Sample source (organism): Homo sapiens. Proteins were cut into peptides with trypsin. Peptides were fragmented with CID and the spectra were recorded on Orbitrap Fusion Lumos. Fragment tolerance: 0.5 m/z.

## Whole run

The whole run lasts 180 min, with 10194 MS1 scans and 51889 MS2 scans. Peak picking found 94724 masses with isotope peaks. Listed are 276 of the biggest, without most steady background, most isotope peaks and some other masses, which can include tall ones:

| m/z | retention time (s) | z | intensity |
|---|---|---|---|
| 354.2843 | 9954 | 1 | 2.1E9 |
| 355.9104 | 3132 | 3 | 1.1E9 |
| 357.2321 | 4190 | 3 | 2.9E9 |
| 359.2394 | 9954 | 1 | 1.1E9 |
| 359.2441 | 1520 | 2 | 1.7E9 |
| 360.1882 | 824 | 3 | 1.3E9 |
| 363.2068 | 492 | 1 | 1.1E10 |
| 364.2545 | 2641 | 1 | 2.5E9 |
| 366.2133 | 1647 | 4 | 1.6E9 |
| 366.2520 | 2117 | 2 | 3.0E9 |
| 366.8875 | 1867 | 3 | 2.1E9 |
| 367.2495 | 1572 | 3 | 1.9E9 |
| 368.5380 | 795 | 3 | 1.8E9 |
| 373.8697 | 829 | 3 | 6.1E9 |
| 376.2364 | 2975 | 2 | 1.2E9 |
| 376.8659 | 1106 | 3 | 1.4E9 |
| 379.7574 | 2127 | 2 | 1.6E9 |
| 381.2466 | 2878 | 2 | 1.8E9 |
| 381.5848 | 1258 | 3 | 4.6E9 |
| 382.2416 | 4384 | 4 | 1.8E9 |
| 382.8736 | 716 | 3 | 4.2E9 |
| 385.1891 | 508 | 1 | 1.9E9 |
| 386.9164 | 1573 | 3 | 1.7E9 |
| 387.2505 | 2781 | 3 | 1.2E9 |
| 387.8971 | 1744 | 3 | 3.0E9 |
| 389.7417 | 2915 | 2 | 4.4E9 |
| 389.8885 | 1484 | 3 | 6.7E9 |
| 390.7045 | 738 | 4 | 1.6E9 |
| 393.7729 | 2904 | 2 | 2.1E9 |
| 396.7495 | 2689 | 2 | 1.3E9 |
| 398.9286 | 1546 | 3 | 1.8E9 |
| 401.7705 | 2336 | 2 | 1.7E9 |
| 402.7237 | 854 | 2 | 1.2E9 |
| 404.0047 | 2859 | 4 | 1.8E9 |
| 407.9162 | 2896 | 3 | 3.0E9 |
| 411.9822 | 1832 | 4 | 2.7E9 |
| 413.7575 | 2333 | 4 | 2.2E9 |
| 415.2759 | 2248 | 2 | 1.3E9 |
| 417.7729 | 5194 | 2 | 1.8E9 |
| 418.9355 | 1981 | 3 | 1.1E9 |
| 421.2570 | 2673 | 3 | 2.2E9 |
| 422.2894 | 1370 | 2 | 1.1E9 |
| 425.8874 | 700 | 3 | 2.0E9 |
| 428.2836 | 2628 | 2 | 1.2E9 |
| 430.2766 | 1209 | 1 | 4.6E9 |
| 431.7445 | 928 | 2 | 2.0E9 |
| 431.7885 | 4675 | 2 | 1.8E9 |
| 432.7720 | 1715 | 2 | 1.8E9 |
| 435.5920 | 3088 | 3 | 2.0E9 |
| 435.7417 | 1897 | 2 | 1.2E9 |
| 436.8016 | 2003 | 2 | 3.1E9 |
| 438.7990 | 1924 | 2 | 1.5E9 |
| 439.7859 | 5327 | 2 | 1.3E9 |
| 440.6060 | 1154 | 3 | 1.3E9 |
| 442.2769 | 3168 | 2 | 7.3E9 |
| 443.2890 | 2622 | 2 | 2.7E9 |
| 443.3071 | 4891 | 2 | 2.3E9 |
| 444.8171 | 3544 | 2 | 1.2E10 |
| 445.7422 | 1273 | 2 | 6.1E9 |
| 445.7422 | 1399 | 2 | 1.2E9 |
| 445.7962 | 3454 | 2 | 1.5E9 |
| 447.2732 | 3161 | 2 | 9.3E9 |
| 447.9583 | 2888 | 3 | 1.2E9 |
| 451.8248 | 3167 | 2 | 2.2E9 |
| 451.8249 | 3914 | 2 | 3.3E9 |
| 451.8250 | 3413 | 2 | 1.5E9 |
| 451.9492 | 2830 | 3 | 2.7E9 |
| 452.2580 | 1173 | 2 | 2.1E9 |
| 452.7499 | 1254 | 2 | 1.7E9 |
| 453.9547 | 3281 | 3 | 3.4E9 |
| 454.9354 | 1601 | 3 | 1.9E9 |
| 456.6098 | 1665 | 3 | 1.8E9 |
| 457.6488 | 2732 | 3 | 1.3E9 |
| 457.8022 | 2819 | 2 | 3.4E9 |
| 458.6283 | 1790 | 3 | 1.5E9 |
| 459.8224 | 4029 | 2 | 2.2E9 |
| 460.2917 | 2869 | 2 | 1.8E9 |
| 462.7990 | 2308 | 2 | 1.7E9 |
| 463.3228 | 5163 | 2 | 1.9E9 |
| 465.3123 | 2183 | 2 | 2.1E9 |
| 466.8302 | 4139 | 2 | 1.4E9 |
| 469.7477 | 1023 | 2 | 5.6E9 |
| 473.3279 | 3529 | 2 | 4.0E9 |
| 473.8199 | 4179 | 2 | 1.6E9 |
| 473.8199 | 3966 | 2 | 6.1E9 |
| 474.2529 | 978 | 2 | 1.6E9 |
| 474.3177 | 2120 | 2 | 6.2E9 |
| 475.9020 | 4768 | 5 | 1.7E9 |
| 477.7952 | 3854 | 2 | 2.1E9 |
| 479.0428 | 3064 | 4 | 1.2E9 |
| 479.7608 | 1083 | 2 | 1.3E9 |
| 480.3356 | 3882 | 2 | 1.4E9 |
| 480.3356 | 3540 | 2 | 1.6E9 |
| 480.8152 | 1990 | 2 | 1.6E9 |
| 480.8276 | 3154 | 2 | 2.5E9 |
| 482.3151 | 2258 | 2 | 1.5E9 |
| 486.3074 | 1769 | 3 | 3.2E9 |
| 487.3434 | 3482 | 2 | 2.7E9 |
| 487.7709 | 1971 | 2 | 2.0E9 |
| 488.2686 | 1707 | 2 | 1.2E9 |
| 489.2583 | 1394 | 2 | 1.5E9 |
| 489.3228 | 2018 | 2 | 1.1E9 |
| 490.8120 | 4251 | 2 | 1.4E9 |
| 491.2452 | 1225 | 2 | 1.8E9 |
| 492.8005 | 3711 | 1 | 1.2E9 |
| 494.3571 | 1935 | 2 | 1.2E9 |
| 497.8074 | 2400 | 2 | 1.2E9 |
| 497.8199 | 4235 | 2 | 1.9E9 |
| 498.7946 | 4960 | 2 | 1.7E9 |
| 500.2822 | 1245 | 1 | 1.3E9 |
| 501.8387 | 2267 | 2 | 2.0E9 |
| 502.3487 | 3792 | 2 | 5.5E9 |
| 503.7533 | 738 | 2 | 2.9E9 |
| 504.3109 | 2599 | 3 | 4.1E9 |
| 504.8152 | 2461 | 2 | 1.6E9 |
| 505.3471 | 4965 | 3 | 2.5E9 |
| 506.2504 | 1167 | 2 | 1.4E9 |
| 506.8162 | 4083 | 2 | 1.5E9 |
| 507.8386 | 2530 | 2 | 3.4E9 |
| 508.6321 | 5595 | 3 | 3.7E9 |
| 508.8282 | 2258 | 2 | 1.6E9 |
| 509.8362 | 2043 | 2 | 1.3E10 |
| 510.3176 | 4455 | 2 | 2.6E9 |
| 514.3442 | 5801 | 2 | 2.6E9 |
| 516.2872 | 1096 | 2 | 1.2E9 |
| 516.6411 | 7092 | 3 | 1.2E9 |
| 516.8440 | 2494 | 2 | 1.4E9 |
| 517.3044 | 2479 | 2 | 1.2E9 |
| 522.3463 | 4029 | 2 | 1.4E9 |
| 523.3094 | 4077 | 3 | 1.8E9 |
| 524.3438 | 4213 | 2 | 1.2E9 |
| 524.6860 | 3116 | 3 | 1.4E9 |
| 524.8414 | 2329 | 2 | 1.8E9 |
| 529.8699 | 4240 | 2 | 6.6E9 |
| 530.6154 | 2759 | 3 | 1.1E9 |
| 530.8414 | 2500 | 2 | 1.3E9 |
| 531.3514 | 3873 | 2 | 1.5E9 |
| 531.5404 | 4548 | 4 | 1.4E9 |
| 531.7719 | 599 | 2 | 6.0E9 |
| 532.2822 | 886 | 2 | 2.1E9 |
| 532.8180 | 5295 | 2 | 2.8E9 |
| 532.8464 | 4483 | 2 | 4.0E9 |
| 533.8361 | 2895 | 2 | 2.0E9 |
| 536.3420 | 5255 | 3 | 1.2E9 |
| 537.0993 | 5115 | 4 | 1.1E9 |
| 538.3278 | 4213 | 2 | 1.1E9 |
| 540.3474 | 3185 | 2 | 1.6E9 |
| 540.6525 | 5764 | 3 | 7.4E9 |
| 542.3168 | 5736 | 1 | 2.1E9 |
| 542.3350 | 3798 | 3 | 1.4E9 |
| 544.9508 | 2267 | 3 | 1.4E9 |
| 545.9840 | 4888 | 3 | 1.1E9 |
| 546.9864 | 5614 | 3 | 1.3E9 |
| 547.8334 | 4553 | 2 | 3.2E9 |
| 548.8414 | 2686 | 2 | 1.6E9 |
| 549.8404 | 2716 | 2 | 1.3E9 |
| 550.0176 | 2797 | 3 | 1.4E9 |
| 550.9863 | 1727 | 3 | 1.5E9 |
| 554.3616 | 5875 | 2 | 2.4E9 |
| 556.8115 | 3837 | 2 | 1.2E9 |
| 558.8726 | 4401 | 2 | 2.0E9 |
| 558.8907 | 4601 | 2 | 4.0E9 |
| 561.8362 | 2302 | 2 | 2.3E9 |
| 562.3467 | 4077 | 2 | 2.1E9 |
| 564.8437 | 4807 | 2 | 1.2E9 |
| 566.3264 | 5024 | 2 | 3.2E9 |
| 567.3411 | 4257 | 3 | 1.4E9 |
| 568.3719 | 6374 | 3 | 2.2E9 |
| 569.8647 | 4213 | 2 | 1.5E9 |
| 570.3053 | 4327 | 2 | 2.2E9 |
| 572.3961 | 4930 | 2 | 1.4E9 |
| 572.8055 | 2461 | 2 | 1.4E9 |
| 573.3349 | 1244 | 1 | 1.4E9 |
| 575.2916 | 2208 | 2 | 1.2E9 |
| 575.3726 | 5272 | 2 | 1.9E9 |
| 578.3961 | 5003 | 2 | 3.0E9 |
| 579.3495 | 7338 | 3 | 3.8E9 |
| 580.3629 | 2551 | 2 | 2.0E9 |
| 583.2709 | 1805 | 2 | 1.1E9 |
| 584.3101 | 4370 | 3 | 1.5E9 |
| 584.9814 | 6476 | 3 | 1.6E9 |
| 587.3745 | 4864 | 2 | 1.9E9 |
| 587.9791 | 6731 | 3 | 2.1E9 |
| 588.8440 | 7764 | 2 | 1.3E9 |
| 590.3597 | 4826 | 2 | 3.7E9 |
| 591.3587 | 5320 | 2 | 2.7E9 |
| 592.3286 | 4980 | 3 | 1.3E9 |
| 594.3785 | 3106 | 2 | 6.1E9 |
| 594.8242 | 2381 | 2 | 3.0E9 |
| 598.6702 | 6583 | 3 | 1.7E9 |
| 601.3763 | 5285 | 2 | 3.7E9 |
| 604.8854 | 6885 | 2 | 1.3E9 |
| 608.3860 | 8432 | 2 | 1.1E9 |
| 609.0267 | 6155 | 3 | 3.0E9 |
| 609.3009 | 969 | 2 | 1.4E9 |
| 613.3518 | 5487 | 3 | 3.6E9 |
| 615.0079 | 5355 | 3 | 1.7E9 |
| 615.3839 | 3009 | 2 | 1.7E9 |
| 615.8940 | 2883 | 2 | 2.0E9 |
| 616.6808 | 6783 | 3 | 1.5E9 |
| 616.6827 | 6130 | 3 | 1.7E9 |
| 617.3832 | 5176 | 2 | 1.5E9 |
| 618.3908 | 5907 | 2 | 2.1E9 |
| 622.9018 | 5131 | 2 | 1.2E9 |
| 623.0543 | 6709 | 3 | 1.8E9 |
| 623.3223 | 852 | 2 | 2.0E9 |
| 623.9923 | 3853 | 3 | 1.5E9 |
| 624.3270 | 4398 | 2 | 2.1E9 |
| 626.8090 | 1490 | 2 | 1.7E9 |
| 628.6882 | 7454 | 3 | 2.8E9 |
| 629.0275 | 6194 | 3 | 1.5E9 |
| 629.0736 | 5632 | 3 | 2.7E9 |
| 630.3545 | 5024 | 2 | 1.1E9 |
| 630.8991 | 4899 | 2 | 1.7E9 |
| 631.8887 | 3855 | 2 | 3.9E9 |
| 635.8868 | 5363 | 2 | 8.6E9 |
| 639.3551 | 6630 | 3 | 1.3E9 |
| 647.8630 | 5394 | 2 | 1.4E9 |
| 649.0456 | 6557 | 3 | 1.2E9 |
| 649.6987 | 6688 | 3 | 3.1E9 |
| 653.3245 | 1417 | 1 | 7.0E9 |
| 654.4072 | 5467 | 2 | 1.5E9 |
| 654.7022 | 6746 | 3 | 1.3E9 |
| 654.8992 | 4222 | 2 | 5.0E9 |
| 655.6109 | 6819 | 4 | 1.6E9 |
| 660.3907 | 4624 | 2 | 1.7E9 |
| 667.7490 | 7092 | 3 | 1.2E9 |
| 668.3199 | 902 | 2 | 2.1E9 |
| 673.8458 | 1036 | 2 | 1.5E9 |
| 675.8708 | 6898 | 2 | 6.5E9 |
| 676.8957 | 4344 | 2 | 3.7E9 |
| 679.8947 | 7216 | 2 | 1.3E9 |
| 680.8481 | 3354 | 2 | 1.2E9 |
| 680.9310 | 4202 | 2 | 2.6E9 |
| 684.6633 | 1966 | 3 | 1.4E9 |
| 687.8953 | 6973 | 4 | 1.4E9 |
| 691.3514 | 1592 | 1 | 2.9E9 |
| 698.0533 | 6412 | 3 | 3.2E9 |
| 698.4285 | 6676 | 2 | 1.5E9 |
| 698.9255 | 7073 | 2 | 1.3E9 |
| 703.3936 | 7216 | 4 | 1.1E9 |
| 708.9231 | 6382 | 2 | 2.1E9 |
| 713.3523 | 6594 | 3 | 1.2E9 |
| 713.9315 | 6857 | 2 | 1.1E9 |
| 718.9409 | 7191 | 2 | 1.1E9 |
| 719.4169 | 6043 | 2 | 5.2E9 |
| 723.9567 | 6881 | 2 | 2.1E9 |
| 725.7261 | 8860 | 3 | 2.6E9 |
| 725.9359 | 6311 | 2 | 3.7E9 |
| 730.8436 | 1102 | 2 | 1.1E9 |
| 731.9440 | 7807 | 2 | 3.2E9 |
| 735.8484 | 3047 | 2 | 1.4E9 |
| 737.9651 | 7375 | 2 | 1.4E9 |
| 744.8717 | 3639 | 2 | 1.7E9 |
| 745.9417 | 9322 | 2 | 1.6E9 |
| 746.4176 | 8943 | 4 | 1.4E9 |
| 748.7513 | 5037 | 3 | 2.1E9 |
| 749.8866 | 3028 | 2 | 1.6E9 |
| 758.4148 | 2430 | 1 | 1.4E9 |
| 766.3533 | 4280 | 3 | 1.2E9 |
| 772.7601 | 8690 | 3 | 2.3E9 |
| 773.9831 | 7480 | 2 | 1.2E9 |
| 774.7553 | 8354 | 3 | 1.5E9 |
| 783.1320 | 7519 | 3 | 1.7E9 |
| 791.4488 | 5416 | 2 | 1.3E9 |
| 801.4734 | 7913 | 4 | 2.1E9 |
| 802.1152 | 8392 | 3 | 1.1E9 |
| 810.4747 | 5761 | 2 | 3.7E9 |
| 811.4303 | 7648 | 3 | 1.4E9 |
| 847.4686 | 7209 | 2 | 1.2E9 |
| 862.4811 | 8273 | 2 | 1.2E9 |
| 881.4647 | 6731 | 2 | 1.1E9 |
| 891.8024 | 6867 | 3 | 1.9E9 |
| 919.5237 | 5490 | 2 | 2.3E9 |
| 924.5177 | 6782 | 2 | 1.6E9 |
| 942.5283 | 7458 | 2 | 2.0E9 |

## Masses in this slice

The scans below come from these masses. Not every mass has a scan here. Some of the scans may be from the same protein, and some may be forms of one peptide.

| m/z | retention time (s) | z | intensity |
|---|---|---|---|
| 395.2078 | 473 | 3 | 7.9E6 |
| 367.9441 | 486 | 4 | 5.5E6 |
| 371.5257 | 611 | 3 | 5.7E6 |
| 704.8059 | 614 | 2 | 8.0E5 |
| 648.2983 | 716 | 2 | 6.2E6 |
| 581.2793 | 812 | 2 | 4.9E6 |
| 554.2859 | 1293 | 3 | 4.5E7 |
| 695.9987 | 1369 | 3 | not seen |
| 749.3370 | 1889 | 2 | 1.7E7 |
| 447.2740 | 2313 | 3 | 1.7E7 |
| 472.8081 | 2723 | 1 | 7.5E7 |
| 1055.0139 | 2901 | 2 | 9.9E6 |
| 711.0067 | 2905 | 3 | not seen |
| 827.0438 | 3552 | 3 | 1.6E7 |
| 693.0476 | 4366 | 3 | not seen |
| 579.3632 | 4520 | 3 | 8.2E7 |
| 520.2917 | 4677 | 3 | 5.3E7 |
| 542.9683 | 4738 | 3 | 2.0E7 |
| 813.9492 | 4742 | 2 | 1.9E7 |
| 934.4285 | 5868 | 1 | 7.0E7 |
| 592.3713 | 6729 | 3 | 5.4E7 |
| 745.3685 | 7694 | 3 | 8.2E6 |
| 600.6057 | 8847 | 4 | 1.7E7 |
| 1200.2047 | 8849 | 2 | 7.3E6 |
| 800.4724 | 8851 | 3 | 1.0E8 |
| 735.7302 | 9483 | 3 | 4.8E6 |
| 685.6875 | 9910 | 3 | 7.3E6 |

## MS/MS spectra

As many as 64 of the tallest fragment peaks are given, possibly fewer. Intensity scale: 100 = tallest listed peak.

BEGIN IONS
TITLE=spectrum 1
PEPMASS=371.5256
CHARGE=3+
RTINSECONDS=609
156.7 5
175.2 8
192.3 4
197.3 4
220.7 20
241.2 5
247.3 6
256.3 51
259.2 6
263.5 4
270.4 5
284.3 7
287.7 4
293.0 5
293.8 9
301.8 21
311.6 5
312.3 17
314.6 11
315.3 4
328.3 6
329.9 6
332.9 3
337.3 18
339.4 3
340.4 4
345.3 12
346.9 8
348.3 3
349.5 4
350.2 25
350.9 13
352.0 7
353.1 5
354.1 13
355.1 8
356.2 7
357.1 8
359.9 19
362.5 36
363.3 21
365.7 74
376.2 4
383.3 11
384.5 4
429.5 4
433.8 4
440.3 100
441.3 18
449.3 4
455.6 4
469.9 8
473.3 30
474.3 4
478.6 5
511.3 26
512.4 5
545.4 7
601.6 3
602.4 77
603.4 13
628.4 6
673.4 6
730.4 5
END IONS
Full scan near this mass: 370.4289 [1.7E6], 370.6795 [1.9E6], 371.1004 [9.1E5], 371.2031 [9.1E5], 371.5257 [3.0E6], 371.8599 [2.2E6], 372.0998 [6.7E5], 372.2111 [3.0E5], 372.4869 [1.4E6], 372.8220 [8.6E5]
Matched peaks: 440.3 (y4), 602.4 (b3), 256.3 (y5 2+), 473.3 (b2), 511.3 (y5), 301.8 (b3 2+), 220.7 (y4 2+), 441.3 (y4 iso1), 337.3 (b4 2+), 312.3 (y2), 603.4 (b3 iso1), 345.3 (b1), 383.3 (y3), 469.9 (b7 2+), 175.2 (y1), 673.4 (b4), 512.4 (y5 iso1), 730.4 (b5), 474.3 (b2 iso1), 384.5 (y3 iso1)
Match: [TMT6plex]-DQEAGAHR (99%)
Source protein: tRNA endonuclease ANKZF1 (ANKZF1, Q9H8Y5)

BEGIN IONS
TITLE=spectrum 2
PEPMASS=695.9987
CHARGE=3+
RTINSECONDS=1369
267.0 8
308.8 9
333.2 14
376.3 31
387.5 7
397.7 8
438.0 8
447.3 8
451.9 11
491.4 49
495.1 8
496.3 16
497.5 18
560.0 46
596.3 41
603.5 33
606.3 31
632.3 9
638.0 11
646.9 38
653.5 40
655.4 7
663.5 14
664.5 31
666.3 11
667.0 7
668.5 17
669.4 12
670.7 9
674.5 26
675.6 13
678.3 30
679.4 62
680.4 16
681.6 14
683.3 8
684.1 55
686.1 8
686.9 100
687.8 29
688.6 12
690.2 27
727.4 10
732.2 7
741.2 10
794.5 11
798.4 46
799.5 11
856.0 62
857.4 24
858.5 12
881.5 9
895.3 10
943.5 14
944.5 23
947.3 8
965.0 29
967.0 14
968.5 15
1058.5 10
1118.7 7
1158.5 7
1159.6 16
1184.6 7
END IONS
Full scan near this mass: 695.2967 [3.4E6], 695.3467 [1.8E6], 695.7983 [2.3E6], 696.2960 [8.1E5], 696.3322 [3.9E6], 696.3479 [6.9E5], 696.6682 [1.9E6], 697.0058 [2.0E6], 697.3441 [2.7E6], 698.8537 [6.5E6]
Matched peaks: 856.0 (b13 2+), 491.4 (y2), 798.4 (b12 2+), 560.0 (b7 2+), 646.9 (b9 2+), 603.5 (b8 2+), 376.3 (y1), 606.3 (y3), 690.2 (precursor-H2O 3+), 968.5 (y7), 794.5 (y5), 638.0 (b9-H2O 2+), 451.9 (b5 2+), 741.2 (b11 2+), 881.5 (y6), 397.7 (y5 2+), 387.5 (b4 2+), 1184.6 (y9), 1118.7 (b7)
Match: [TMT6plex]-REEEESESSTSDDK[TMT6plex] (99%)
Source protein: Transcription termination factor 4, mitochondrial (MTERF4, Q7Z6M4)

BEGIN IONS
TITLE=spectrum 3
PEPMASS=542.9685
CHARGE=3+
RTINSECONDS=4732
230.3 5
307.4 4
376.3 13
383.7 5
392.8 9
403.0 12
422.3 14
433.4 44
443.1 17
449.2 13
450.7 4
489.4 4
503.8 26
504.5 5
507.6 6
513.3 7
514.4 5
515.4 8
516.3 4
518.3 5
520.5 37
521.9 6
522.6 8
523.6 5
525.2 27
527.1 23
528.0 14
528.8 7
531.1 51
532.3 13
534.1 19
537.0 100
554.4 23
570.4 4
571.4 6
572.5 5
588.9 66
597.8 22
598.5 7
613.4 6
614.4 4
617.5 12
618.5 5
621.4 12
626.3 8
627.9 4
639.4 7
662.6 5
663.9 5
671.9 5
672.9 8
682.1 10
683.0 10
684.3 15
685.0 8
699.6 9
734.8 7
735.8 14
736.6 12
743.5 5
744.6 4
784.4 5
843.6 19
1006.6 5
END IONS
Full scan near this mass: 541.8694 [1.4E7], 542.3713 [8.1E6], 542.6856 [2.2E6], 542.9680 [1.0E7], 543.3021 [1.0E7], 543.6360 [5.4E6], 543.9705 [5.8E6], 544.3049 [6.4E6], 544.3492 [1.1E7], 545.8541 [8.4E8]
Matched peaks: 537.0 (precursor-H2O 3+), 588.9 (b9-H2O 2+), 433.4 (y2), 520.5 (y3), 503.8 (b7 2+), 554.4 (b8 2+), 597.8 (b9 2+), 843.6 (b6), 422.3 (b6 2+), 376.3 (y1), 621.4 (y4), 617.5 (b10-H2O 2+), 392.8 (y5 2+), 626.3 (b10 2+), 784.4 (y5), 1006.6 (b7)
Match: [TMT6plex]-C[Carbamidomethyl]SPIGVYTSGK[TMT6plex] (99%)
Source protein: DNA replication licensing factor MCM5 (MCM5, P33992)

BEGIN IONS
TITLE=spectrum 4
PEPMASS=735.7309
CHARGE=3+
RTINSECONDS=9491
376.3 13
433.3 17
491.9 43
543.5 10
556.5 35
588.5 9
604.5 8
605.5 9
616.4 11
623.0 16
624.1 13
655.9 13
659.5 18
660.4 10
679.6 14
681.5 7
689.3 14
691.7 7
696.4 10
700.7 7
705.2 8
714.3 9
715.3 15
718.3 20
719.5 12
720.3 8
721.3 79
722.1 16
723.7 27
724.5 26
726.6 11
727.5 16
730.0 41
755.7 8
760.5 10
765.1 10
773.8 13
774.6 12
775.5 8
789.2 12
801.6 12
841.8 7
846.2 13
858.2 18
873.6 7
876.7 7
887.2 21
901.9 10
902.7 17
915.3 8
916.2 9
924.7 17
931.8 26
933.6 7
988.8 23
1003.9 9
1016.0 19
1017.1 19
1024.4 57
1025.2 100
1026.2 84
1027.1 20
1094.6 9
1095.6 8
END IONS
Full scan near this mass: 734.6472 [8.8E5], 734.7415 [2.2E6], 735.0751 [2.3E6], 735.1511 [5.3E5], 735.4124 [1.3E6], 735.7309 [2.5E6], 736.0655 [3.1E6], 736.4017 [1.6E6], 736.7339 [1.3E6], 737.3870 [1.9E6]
Matched peaks: 730.0 (precursor-H2O 3+), 556.5 (y8 2+), 723.7 (b10 2+), 931.8 (y14 2+), 887.2 (b13 2+), 659.5 (y4), 858.2 (y13 2+), 433.3 (y2), 376.3 (y1), 773.8 (b11 2+), 801.6 (y12 2+), 765.1 (b11-H2O 2+), 760.5 (y5), 660.4 (y4 iso1), 1094.6 (b7), 915.3 (b14 2+), 604.5 (b3)
Match: [TMT6plex]-NFLTFLEELSTPEGK[TMT6plex] plus a sodium ion in place of a proton (+21.982 Da), site not determined (40%); alternatively another sequence or form (60%)
Source protein: Protein TASOR (TASOR, Q9UK61), if the peptide is right

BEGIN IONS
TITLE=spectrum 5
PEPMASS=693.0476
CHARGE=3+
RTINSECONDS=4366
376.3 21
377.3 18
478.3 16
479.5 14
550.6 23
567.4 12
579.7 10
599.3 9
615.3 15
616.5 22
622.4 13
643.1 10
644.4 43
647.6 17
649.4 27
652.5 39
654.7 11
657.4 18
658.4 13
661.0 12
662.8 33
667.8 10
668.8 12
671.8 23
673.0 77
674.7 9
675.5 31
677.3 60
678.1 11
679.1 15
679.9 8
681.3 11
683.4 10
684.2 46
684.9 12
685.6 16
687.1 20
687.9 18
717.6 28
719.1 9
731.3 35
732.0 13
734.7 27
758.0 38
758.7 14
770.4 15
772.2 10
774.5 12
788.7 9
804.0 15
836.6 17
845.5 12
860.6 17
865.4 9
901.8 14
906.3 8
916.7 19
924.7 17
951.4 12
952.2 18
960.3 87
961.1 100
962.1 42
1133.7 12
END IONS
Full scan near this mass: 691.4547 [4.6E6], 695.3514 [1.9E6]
Matched peaks: 652.5 (y9 2+), 731.3 (b10 2+), 916.7 (b13 2+), 952.2 (b14 2+), 836.6 (b12 2+), 860.6 (y13 2+), 804.0 (y12 2+), 567.4 (y7 2+), 1133.7 (y7), 774.5 (b6), 845.5 (b7), 599.3 (y5-NH3)
Match: [TMT6plex]-GAISSEAVC[Carbamidomethyl]K[TMT6plex]PLC[Carbamidomethyl]AR (90%)
Source protein: Carbohydrate sulfotransferase 6 (CHST6, Q9GZX3)

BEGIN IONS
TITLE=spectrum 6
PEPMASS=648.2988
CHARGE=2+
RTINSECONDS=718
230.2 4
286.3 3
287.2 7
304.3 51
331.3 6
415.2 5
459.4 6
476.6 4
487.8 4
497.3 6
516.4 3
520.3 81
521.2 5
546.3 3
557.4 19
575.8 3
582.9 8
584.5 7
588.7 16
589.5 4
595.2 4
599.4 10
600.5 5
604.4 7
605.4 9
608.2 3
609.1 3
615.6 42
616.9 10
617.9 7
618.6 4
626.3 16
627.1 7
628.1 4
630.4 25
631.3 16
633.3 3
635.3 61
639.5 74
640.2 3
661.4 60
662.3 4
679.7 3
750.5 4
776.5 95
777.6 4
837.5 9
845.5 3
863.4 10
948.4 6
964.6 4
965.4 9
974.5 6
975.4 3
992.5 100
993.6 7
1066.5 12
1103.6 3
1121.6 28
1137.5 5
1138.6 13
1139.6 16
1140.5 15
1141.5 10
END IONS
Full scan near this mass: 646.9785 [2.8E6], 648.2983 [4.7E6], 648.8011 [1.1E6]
Matched peaks: 992.5 (b7), 776.5 (b5), 520.3 (y4), 639.5 (precursor-H2O 2+), 635.3 (y5), 661.4 (b4), 304.3 (y2), 1121.6 (b8), 863.4 (b6), 837.5 (y7), 965.4 (y8), 287.2 (y2-NH3), 993.6 (b7 iso1), 948.4 (y8-NH3), 974.5 (b7-H2O), 459.4 (b2), 331.3 (b1), 521.2 (y4 iso1), 662.3 (b4 iso1), 750.5 (y6), 777.6 (b5 iso1), 1103.6 (b8-H2O), 546.3 (b3), 845.5 (b6-H2O), 975.4 (b7-H2O iso1), 286.3 (y2-H2O)
Match: [TMT6plex]-TQSDDSEER (99%)
Source protein: DDB1- and CUL4-associated factor 5 (DCAF5, Q96JK2)

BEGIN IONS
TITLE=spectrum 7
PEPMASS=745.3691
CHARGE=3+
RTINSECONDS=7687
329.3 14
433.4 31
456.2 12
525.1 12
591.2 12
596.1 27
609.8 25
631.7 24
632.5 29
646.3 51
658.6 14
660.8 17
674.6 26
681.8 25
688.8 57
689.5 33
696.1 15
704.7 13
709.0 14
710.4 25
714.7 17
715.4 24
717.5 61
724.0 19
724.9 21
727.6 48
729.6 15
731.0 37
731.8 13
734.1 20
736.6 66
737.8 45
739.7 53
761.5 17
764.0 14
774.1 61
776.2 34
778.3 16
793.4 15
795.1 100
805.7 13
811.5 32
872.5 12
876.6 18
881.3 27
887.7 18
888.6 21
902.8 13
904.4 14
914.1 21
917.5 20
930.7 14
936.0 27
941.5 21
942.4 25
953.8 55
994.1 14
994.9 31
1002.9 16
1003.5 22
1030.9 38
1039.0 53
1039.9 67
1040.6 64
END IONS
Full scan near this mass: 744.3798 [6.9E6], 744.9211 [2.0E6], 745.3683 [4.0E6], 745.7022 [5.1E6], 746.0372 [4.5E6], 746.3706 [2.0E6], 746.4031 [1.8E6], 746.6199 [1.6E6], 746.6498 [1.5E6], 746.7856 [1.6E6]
Matched peaks: 795.1 (b12 2+), 774.1 (y14 2+), 717.5 (y13 2+), 953.8 (y17 2+), 739.7 (precursor-H2O 3+), 646.3 (y6), 1030.9 (b17 2+), 994.9 (b16 2+), 632.5 (y11 2+), 887.7 (b14 2+ or y16 2+), 761.5 (y7), 660.8 (y12 2+), 329.3 (b1)
Match: [TMT6plex]-VMVELLGSYTEDNASQAR with a sodium ion in place of a proton (+21.982 Da); the site is not settled (75%); alternatively another sequence or form (25%)
Source protein: Eukaryotic translation initiation factor 3 subunit M (EIF3M, Q7L2H7), if the peptide is right

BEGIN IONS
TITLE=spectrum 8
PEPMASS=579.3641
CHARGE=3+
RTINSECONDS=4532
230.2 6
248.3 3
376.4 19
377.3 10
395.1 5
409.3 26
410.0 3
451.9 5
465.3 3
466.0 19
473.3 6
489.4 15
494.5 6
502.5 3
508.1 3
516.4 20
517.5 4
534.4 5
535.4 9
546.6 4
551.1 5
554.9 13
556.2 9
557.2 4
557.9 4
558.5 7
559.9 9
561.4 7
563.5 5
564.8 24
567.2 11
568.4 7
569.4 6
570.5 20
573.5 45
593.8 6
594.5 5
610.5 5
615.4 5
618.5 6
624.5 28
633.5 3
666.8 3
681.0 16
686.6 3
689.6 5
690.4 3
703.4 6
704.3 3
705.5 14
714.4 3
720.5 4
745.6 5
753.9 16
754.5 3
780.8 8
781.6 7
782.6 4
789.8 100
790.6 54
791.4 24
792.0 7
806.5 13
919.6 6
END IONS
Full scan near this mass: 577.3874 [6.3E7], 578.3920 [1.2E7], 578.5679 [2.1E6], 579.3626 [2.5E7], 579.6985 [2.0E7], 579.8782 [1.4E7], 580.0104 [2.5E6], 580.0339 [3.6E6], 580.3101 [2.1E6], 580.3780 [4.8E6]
Matched peaks: 789.8 (a3), 573.5 (precursor-H2O 3+), 624.5 (b7 2+), 409.3 (b3 2+), 466.0 (b4 2+), 376.4 (y1), 681.0 (b8 2+), 489.4 (y2), 705.5 (y4), 806.5 (y5), 559.9 (b6 2+), 919.6 (y6), 618.5 (y3)
Match: [TMT6plex]-TK[TMT6plex]ELTSELK[TMT6plex] (99%)
Source protein: Neutrophil gelatinase-associated lipocalin (LCN2, P80188)

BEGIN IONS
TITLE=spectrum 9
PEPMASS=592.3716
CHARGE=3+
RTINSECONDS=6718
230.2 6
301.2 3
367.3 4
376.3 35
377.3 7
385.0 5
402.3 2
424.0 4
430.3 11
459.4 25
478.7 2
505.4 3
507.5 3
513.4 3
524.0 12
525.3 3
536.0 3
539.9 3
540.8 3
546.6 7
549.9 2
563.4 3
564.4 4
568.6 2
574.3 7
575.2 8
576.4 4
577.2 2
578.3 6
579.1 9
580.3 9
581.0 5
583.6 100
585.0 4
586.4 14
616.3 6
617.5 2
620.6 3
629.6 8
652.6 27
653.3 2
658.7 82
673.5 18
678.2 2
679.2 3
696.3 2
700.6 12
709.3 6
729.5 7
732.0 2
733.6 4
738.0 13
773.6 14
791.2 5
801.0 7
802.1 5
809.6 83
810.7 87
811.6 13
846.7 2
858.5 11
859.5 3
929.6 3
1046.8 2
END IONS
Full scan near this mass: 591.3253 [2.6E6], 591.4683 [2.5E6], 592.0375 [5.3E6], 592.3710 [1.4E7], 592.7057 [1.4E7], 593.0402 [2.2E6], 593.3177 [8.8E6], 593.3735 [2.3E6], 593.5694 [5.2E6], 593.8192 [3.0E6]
Matched peaks: 376.3 (y1), 459.4 (y4 2+), 673.5 (y7 2+), 586.4 (precursor-H2O 3+), 738.0 (y8 2+), 524.0 (y5 2+), 700.6 (b8 2+), 858.5 (b5), 430.3 (b2), 377.3 (y1 iso1), 729.5 (b4), 616.3 (b3), 733.6 (y2), 929.6 (b6), 301.2 (b1), 859.5 (b5 iso1), 617.5 (b3 iso1), 402.3 (a2), 1046.8 (y5), 846.7 (y3)
Match: [TMT6plex]-AEWIEAIK[TMT6plex]K[TMT6plex] (99%)
Source protein: Pleckstrin-2 (PLEK2, Q9NYT0)

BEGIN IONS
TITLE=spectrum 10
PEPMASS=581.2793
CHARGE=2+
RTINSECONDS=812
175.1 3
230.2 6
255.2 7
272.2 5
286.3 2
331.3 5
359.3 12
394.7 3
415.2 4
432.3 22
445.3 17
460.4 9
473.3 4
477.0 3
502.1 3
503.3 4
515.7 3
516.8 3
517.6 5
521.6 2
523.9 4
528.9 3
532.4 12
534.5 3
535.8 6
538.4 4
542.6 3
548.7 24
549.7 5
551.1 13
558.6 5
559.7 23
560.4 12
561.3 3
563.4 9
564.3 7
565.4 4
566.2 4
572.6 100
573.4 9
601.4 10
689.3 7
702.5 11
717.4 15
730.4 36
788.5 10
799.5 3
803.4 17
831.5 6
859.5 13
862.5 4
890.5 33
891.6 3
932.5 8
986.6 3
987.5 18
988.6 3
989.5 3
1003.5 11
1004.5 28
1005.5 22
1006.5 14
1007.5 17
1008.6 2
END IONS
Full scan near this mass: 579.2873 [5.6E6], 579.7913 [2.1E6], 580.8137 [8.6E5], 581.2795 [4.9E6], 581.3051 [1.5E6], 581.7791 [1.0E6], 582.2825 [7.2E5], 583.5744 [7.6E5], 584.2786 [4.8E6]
Matched peaks: 572.6 (precursor-H2O 2+), 730.4 (b4), 890.5 (b5), 432.3 (y3), 987.5 (b6), 445.3 (a2), 803.4 (y6), 359.3 (b1), 702.5 (a4), 601.4 (b3), 573.4 (a3), 255.2 (y2-NH3), 689.3 (y5), 272.2 (y2), 331.3 (a1), 415.2 (y3-NH3), 862.5 (a5), 473.3 (b2), 175.1 (y1), 891.6 (b5 iso1), 988.6 (b6 iso1)
Match: [TMT6plex]-ENQEC[Carbamidomethyl]PR (99%)
Source protein: Nestin (NES, P48681)

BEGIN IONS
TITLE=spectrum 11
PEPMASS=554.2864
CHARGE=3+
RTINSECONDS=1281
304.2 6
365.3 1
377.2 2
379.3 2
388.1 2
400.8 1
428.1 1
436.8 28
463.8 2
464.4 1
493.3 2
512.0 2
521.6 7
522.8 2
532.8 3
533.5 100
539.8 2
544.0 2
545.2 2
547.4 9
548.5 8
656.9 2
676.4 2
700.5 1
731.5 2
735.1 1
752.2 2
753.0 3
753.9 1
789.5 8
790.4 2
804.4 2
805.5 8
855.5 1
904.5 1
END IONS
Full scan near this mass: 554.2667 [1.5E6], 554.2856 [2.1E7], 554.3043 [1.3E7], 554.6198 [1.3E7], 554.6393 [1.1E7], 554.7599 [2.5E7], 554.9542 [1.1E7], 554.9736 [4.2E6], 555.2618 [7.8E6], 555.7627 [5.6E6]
Matched peaks: 436.8 (b5 2+), 547.4 (y5), 789.5 (y7), 379.3 (b4 2+), 676.4 (y6), 790.4 (y7 iso1)
Match: [TMT6plex]-RQNEDIEPTSSR (99%)
Source protein: WD repeat-containing protein 70 (WDR70, Q9NW82)

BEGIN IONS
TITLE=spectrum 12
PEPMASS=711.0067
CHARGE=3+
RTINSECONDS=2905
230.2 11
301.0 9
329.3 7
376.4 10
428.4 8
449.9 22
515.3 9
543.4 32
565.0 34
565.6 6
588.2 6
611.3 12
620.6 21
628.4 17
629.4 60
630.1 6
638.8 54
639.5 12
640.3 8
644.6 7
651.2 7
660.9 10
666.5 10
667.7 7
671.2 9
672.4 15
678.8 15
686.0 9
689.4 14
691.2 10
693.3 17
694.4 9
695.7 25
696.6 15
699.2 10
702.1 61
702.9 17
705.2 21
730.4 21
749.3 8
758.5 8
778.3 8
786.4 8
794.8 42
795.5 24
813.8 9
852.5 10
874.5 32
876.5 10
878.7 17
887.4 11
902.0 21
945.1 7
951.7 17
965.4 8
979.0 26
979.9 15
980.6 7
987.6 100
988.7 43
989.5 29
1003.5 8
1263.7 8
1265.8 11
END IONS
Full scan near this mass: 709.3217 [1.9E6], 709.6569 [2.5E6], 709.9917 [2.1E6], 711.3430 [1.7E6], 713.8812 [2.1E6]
Matched peaks: 629.4 (y8 2+), 794.8 (y11 2+), 565.0 (y7 2+), 543.4 (b3), 874.5 (b6), 730.4 (y10 2+), 705.2 (precursor-H2O 3+), 902.0 (y13 2+), 628.4 (b9 2+), 878.7 (b13 2+), 672.4 (b4), 852.5 (y12 2+), 376.4 (y1), 876.5 (y5), 813.8 (b12 2+), 515.3 (a3), 1003.5 (b7), 428.4 (b2), 749.3 (b11 2+), 644.6 (a4), 329.3 (b1)
Match: [TMT6plex]-VVDESDETENQEEK[TMT6plex] plus a sodium ion in place of a proton (+21.982 Da), site not determined (90%)
Source protein: WD repeat and HMG-box DNA-binding protein 1 (WDHD1, O75717)

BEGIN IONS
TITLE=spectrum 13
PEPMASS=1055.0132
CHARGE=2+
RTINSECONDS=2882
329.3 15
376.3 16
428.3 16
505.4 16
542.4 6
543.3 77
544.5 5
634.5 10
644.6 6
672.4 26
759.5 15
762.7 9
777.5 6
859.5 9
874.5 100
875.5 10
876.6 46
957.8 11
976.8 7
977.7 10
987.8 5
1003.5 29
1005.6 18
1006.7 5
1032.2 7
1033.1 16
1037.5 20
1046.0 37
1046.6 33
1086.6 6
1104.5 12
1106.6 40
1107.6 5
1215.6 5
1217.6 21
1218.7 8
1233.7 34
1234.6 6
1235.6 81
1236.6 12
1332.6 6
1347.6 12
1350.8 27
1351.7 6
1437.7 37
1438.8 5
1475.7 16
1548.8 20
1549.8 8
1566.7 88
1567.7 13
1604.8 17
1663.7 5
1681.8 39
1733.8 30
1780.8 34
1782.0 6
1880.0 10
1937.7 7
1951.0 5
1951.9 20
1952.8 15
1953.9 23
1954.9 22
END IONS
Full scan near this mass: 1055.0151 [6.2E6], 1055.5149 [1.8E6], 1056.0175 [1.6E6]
Against scan 12, the neutral mass is about 21.99 Da lighter. Recurring here: that scan's b1, b2, b3, b4, b6, b7, y1 and y5.
Matched peaks: 874.5 (b6), 1566.7 (y11), 1235.6 (y8), 543.3 (b3), 876.6 (y5), 1106.6 (y7), 1681.8 (y12), 1046.0 (precursor-H2O 2+), 1437.7 (y10), 1780.8 (y13), 1233.7 (b9), 1733.8 (b13), 1003.5 (b7), 1350.8 (y9), 672.4 (b4), 1217.6 (y8-H2O), 1548.8 (y11-H2O), 1005.6 (y6), 1604.8 (b12), 376.3 (y1), 505.4 (y2), 428.3 (b2), 1475.7 (b11), 329.3 (b1), 759.5 (b5), 1567.7 (y11 iso1), 1347.6 (b10), 1104.5 (b8), 1236.6 (y8 iso1), 875.5 (b6 iso1), 634.5 (y3), 762.7 (y4), 859.5 (y5-NH3), 644.6 (a4), 1332.6 (y9-H2O), 1351.7 (y9 iso1), 1234.6 (b9 iso1), 1782.0 (y13 iso1), 1086.6 (b8-H2O), 1215.6 (b9-H2O), 1663.7 (y12-H2O), 1107.6 (y7 iso1), 544.5 (b3 iso1), 1438.8 (y10 iso1), 1006.7 (y6 iso1)
Match: [TMT6plex]-VVDESDETENQEEK[TMT6plex] (99%)
Source protein: WD repeat and HMG-box DNA-binding protein 1 (WDHD1, O75717)

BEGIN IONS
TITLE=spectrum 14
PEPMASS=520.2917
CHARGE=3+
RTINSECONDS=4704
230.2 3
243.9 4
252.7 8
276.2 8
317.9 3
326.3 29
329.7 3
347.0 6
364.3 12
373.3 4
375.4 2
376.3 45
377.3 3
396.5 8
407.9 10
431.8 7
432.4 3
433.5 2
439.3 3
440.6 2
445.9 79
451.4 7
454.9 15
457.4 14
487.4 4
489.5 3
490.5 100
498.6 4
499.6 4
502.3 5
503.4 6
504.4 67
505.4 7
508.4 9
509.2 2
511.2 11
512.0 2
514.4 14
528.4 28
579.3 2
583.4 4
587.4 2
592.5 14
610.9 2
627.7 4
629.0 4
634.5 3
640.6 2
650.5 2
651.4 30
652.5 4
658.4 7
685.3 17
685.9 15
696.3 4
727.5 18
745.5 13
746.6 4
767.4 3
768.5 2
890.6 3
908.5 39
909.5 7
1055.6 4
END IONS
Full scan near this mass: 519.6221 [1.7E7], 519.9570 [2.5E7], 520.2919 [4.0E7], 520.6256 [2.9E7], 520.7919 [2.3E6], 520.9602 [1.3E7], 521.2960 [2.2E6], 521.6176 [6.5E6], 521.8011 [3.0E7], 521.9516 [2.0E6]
Matched peaks: 445.9 (b7-H2O 2+), 504.4 (y2), 376.3 (y1), 908.5 (b7), 651.4 (y3), 326.3 (y3 2+), 528.4 (b8 2+), 727.5 (b6-H2O), 454.9 (b7 2+), 514.4 (precursor-H2O 3+), 592.5 (b9 2+ or y9-H2O 2+), 745.5 (b6), 364.3 (b6-H2O 2+), 407.9 (y4 2+), 252.7 (y2 2+), 909.5 (b7 iso1), 658.4 (b5), 505.4 (y2 iso1), 451.4 (y5 2+), 652.5 (y3 iso1), 1055.6 (b8), 373.3 (b6 2+), 746.6 (b6 iso1), 634.5 (y3-NH3), 377.3 (y1 iso1), 329.7 (b5 2+), 587.4 (b4)
Match: [TMT6plex]-QASAASYFQK[TMT6plex] (99%)
Source protein: WD repeat and HMG-box DNA-binding protein 1 (WDHD1, O75717)

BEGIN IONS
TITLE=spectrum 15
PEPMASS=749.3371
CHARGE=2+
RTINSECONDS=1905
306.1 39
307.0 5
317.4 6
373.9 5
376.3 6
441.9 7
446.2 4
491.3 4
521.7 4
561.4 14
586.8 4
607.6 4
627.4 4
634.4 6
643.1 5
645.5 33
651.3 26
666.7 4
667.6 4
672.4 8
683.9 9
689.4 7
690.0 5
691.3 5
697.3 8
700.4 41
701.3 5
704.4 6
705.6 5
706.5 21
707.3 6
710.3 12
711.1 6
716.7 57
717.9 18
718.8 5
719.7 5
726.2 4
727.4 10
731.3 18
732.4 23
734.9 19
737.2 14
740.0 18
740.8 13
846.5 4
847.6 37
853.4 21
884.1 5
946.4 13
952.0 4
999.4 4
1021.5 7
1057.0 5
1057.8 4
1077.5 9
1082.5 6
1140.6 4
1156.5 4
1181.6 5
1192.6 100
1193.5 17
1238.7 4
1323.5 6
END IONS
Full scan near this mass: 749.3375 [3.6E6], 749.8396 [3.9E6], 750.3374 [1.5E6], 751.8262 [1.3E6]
Matched peaks: 1192.6 (b10), 306.1 (y2), 847.6 (b7), 645.5 (b5), 651.3 (y5), 732.4 (b6), 853.4 (y7), 1193.5 (b10 iso1), 1077.5 (b9), 1082.5 (y10), 317.4 (b1), 1323.5 (b11), 1181.6 (y11), 627.4 (b5-H2O)
Match: [TMT6plex]-SVGGDSDTEDMR (99%)
Source protein: Protein TASOR (TASOR, Q9UK61)

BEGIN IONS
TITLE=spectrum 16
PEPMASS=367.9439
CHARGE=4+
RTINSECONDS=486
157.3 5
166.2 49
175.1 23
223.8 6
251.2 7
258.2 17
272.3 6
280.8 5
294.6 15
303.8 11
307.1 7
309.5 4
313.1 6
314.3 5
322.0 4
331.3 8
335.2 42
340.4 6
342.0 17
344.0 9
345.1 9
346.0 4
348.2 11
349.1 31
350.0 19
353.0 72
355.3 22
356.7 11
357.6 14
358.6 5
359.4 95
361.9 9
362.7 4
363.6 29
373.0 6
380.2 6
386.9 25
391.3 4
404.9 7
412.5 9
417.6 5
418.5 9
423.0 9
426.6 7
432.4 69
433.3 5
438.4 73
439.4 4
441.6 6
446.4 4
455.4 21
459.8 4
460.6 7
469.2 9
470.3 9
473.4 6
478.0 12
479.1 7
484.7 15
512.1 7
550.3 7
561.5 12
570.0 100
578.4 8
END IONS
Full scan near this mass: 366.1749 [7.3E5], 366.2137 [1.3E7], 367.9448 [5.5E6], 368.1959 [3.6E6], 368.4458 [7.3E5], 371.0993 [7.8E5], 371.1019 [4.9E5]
Matched peaks: 570.0 (b7 2+), 359.4 (b1), 432.4 (b8 3+), 166.2 (y2 2+), 349.1 (y5 2+), 363.6 (precursor-H2O 4+), 386.9 (b4 2+), 175.1 (y1), 455.4 (b5 2+), 258.2 (b2 2+), 478.0 (y7 2+), 331.3 (y2 or a1)
Match: [TMT6plex]-ERQEHNDRR (99%)
Source protein: Presenilin-1 (PSEN1, P49768)

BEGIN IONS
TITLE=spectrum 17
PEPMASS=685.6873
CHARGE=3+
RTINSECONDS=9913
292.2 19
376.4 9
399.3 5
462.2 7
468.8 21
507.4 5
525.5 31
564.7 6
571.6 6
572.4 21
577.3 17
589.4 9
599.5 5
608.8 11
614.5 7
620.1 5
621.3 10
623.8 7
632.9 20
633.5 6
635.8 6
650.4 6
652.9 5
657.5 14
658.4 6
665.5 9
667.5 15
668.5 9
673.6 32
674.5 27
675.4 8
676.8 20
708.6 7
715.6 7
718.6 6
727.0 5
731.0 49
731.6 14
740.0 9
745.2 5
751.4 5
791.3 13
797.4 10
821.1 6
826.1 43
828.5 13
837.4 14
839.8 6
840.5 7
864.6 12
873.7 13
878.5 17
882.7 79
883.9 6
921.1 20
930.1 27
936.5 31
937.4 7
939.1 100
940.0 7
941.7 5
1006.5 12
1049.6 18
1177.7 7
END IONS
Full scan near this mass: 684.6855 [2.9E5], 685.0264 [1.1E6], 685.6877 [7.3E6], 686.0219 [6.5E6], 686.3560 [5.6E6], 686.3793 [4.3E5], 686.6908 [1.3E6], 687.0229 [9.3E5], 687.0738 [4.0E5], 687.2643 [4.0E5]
Matched peaks: 939.1 (b15 2+), 882.7 (b14 2+), 731.0 (b11-H2O 2+), 826.1 (b13 2+), 936.5 (b6), 525.5 (b7 2+), 930.1 (b15-H2O 2+), 468.8 (b6 2+), 632.9 (b9 2+), 292.2 (y2), 1049.6 (b7), 878.5 (y8), 577.3 (y5), 837.4 (b5), 791.3 (y7), 873.7 (b14-H2O 2+), 1006.5 (y9), 797.4 (b12 2+), 740.0 (b11 2+), 589.4 (b8 2+), 1177.7 (b8), 462.2 (y4), 937.4 (b6 iso1)
Match: [TMT6plex]-SDLYEVIQSTLDGLLC[Carbamidomethyl] (90%)
Source protein: Trifunctional purine biosynthetic protein adenosine-3 (GART, P22102)

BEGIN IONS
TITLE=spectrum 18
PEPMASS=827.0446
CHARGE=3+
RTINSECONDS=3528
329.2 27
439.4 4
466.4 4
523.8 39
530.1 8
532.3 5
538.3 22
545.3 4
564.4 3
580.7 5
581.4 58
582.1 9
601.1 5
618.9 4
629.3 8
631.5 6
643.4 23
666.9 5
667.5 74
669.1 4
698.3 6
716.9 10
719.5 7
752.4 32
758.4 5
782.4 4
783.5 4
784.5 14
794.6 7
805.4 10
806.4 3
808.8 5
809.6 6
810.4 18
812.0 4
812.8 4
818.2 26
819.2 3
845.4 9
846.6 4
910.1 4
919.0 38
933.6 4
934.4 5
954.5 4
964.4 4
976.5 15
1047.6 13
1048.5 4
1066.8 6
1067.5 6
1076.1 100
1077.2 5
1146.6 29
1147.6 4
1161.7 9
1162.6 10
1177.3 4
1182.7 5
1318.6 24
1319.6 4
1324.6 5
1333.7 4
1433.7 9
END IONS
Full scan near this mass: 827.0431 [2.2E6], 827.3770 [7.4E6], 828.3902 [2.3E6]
Matched peaks: 1076.1 (b18 2+), 667.5 (b10 2+), 581.4 (b8 2+), 523.8 (b7 2+), 919.0 (b15 2+), 752.4 (b12 2+), 1146.6 (y11), 329.2 (y3), 818.2 (b13 2+), 1318.6 (y13), 643.4 (y6), 976.5 (y9), 784.5 (b5-H2O), 1047.6 (y10), 716.9 (b11 2+), 1433.7 (y14), 845.4 (y8), 1161.7 (b8), 631.5 (y12 2+), 758.4 (y7), 1147.6 (y11 iso1), 954.5 (b16 2+), 1319.6 (y13 iso1), 1048.5 (y10 iso1), 1333.7 (b10), 466.4 (b6 2+)
Match: [TMT6plex]-SSRLEEDDGDVAMSDAQDGPR (99%)
Source protein: Nuclear RNA export factor 1 (NXF1, Q9UBU9)

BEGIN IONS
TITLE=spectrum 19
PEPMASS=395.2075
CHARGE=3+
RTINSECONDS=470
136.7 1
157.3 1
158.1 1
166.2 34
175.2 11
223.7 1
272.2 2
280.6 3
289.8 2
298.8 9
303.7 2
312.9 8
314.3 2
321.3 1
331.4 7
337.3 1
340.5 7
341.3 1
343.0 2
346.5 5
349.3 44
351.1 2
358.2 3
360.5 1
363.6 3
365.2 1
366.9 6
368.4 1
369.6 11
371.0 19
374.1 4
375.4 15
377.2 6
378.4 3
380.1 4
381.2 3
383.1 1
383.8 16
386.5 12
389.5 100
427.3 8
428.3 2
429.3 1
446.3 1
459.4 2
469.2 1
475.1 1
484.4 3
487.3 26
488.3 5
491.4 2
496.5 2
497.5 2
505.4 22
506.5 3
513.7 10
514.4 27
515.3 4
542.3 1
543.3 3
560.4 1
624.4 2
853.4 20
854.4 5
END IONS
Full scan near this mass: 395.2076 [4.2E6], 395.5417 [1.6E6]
Compared with scan 16, the neutral mass is about 285.15 Da lighter. Recurring here: scan 16's y1, y2 2+ and y5 2+. Moved by the same mass, divided by the ion's charge: that scan's b5 2+ to 312.9 (b3 2+ here), b7 2+ to 427.3 (b5 2+ here).
Matched peaks: 389.5 (precursor-H2O 3+), 349.3 (y5 2+), 166.2 (y2 2+), 487.3 (b2), 505.4 (b6 2+), 853.4 (b5), 369.6 (b4 2+), 175.2 (y1), 312.9 (b3 2+), 427.3 (b5 2+), 331.4 (y2), 854.4 (b5 iso1), 488.3 (b2 iso1), 543.3 (y4-NH3), 358.2 (b1), 280.6 (y4 2+), 314.3 (y2-NH3), 459.4 (a2)
Match: [TMT6plex]-QEHNDRR (99%)
Source protein: Presenilin-1 (PSEN1, P49768)

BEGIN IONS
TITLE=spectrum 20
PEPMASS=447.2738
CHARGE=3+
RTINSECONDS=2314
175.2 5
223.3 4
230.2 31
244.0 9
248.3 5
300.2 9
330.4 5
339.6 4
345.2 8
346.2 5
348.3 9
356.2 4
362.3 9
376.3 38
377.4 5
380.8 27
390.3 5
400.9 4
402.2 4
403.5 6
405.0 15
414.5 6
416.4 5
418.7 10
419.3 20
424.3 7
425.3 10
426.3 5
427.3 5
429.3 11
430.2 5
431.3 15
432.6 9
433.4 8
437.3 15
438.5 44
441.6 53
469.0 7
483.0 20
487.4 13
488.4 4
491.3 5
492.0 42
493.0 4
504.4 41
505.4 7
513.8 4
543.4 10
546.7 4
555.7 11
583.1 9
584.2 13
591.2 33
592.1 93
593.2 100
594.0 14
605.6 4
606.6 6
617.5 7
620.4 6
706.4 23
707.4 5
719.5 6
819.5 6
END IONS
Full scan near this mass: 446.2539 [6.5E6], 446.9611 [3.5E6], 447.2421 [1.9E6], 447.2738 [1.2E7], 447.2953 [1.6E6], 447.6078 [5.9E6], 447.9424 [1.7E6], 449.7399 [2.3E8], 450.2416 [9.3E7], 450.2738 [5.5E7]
Matched peaks: 441.6 (precursor-H2O 3+), 504.4 (y2), 376.3 (y1), 483.0 (b6 2+), 487.4 (y2-NH3), 425.3 (y5-H2O 2+), 418.7 (b5 2+), 543.4 (b3-NH3), 362.3 (b4 2+), 505.4 (y2 iso1), 617.5 (y3), 377.4 (y1 iso1), 488.4 (y2-NH3 iso1)
Match: [TMT6plex]-RSSYLQK[TMT6plex] (98%)
Source protein: Transcription termination factor 4, mitochondrial (MTERF4, Q7Z6M4)

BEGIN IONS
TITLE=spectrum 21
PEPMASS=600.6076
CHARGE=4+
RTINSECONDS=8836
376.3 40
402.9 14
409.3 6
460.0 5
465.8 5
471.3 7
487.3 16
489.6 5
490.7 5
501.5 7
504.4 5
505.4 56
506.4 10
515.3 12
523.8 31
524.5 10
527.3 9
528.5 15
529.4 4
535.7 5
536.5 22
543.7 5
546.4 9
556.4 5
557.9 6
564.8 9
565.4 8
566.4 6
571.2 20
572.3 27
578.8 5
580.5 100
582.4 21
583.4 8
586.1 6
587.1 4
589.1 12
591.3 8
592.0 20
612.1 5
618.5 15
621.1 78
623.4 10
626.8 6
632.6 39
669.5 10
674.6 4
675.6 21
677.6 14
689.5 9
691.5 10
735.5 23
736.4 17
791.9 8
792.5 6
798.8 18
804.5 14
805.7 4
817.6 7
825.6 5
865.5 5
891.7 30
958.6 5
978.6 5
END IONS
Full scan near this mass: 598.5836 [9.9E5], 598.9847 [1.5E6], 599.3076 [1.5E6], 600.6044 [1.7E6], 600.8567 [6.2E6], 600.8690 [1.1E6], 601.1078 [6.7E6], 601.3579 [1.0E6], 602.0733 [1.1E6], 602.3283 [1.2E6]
Matched peaks: 580.5 (b8 2+), 621.1 (y9 2+), 505.4 (y2), 376.3 (y1), 523.8 (b7 2+), 891.7 (b14 2+), 572.3 (y8 2+), 735.5 (b11 2+), 798.8 (y12 2+), 487.3 (y2-H2O), 618.5 (y3), 804.5 (b5), 677.6 (y10 2+), 691.5 (b4), 689.5 (y4), 817.6 (y5), 805.7 (b5 iso1)
Match: [TMT6plex]-LYQGINQLPNVIQALEK[TMT6plex] (99%)
Source protein: DNA mismatch repair protein Msh2 (MSH2, P43246)

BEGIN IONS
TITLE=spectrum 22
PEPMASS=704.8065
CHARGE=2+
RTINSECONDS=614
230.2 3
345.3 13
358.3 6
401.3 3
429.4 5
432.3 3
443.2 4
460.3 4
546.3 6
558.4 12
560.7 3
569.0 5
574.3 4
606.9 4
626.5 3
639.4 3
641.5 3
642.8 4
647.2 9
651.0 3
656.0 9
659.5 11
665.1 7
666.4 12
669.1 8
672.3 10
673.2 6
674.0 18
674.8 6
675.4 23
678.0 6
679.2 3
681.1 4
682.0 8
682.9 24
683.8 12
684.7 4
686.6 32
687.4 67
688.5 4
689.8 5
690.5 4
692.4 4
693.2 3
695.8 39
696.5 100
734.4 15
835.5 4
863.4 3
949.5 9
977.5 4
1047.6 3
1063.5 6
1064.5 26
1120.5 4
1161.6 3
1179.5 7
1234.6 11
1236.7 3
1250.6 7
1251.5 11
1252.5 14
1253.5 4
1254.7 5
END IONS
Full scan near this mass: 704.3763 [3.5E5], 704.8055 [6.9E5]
Matched peaks: 695.8 (precursor-H2O 2+), 1064.5 (y9), 675.4 (b4), 734.4 (y6), 345.3 (b1), 1234.6 (b9), 949.5 (b6), 1063.5 (b7), 546.3 (b3), 835.5 (b5), 574.3 (y5), 977.5 (y8), 460.3 (y4), 1120.5 (b8), 432.3 (b2), 863.4 (y7)
Match: [TMT6plex]-DSNEC[Carbamidomethyl]NNGNR (99%)
Source protein: Constitutive coactivator of PPAR-gamma-like protein 2 (FAM120C, Q9NX05)

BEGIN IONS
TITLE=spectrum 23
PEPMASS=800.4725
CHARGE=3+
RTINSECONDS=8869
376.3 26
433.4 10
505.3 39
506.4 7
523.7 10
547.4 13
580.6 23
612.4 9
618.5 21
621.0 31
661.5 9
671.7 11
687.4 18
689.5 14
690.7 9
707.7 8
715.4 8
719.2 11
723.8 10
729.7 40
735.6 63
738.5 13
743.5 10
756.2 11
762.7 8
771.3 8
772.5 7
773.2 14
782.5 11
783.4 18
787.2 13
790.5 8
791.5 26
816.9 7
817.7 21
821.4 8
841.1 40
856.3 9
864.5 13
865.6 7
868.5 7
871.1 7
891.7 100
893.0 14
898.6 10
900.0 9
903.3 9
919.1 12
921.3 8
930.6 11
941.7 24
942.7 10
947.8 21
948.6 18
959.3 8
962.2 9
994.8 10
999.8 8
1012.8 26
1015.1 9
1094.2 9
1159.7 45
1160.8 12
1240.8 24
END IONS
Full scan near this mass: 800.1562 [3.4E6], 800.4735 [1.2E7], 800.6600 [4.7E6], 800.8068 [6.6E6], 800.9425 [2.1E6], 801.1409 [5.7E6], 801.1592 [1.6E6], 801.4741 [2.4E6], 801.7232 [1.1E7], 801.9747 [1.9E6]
The same neutral mass as scan 21, at another charge. Recurring here: that scan's b8 2+, b11 2+, b14 2+, y1, y2, y3, y4 and y9 2+.
Matched peaks: 891.7 (b14 2+), 735.6 (b11 2+), 1159.7 (b8), 505.3 (y2), 621.0 (y9 2+), 1012.8 (b16 2+), 376.3 (y1), 1240.8 (y9), 580.6 (b8 2+), 618.5 (y3), 947.8 (y15 2+), 689.5 (y4), 1160.8 (b8 iso1), 930.6 (y6), 856.3 (b13 2+)
Match: [TMT6plex]-LYQGINQLPNVIQALEK[TMT6plex] (99%)
Source protein: DNA mismatch repair protein Msh2 (MSH2, P43246)

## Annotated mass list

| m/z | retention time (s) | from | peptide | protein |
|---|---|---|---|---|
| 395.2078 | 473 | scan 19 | [TMT6plex]-QEHNDRR | PSEN1 |
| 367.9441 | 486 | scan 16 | [TMT6plex]-ERQEHNDRR | PSEN1 |
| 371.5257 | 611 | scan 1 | [TMT6plex]-DQEAGAHR | ANKZF1 |
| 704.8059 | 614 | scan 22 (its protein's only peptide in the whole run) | [TMT6plex]-DSNEC[Carbamidomethyl]NNGNR | FAM120C (rests on one peptide) |
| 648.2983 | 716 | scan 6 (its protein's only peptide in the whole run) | [TMT6plex]-TQSDDSEER | DCAF5 (rests on one peptide) |
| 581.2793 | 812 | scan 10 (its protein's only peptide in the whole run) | [TMT6plex]-ENQEC[Carbamidomethyl]PR | NES (rests on one peptide) |
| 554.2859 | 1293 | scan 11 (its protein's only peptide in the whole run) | [TMT6plex]-RQNEDIEPTSSR | WDR70 (rests on one peptide) |
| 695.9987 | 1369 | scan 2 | [TMT6plex]-REEEESESSTSDDK[TMT6plex] | MTERF4 |
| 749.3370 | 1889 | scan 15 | [TMT6plex]-SVGGDSDTEDMR | TASOR |
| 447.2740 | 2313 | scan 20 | [TMT6plex]-RSSYLQK[TMT6plex] | MTERF4 |
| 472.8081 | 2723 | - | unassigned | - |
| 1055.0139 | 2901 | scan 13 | [TMT6plex]-VVDESDETENQEEK[TMT6plex] | WDHD1 |
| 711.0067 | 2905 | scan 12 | [TMT6plex]-VVDESDETENQEEK[TMT6plex] plus a sodium ion in place of a proton (+21.982 Da), site not determined | WDHD1 |
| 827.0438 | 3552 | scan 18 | [TMT6plex]-SSRLEEDDGDVAMSDAQDGPR | NXF1 |
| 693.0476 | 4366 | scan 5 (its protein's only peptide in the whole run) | [TMT6plex]-GAISSEAVC[Carbamidomethyl]K[TMT6plex]PLC[Carbamidomethyl]AR | CHST6 (rests on one peptide) |
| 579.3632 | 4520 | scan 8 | [TMT6plex]-TK[TMT6plex]ELTSELK[TMT6plex] | LCN2 |
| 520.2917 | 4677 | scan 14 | [TMT6plex]-QASAASYFQK[TMT6plex] | WDHD1 |
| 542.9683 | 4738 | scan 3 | [TMT6plex]-C[Carbamidomethyl]SPIGVYTSGK[TMT6plex] | MCM5 |
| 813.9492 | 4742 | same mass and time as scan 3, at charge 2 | [TMT6plex]-C[Carbamidomethyl]SPIGVYTSGK[TMT6plex] | MCM5 |
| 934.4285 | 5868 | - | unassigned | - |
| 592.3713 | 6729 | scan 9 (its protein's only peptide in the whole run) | [TMT6plex]-AEWIEAIK[TMT6plex]K[TMT6plex] | PLEK2 (rests on one peptide) |
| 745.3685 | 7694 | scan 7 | [TMT6plex]-VMVELLGSYTEDNASQAR + a sodium ion in place of a proton (+21.982 Da) (site open) (uncertain) | EIF3M, if the peptide is right |
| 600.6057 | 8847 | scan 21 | [TMT6plex]-LYQGINQLPNVIQALEK[TMT6plex] | MSH2 |
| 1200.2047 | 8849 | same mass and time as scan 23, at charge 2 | [TMT6plex]-LYQGINQLPNVIQALEK[TMT6plex] | MSH2 |
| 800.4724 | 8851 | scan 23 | [TMT6plex]-LYQGINQLPNVIQALEK[TMT6plex] | MSH2 |
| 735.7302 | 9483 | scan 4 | [TMT6plex]-NFLTFLEELSTPEGK[TMT6plex] + a sodium ion in place of a proton (+21.982 Da) (site open) (only a guess) | TASOR, if the peptide is right |
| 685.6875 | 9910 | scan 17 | [TMT6plex]-SDLYEVIQSTLDGLLC[Carbamidomethyl] | GART |

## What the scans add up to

- Scans 2 and 20: 2 peptides of Transcription termination factor 4, mitochondrial (MTERF4, Q7Z6M4). These scans cover residues 162-168 and 322-335 of its 381 residues.
- Scans 12, 13 and 14: 2 peptides of WD repeat and HMG-box DNA-binding protein 1 (WDHD1, O75717). These scans cover residues 972-981 and 1086-1099 of its 1129 residues.
- Scans 16 and 19: 2 peptides of Presenilin-1 (PSEN1, P49768). These scans cover residues 34-42 of its 467 residues.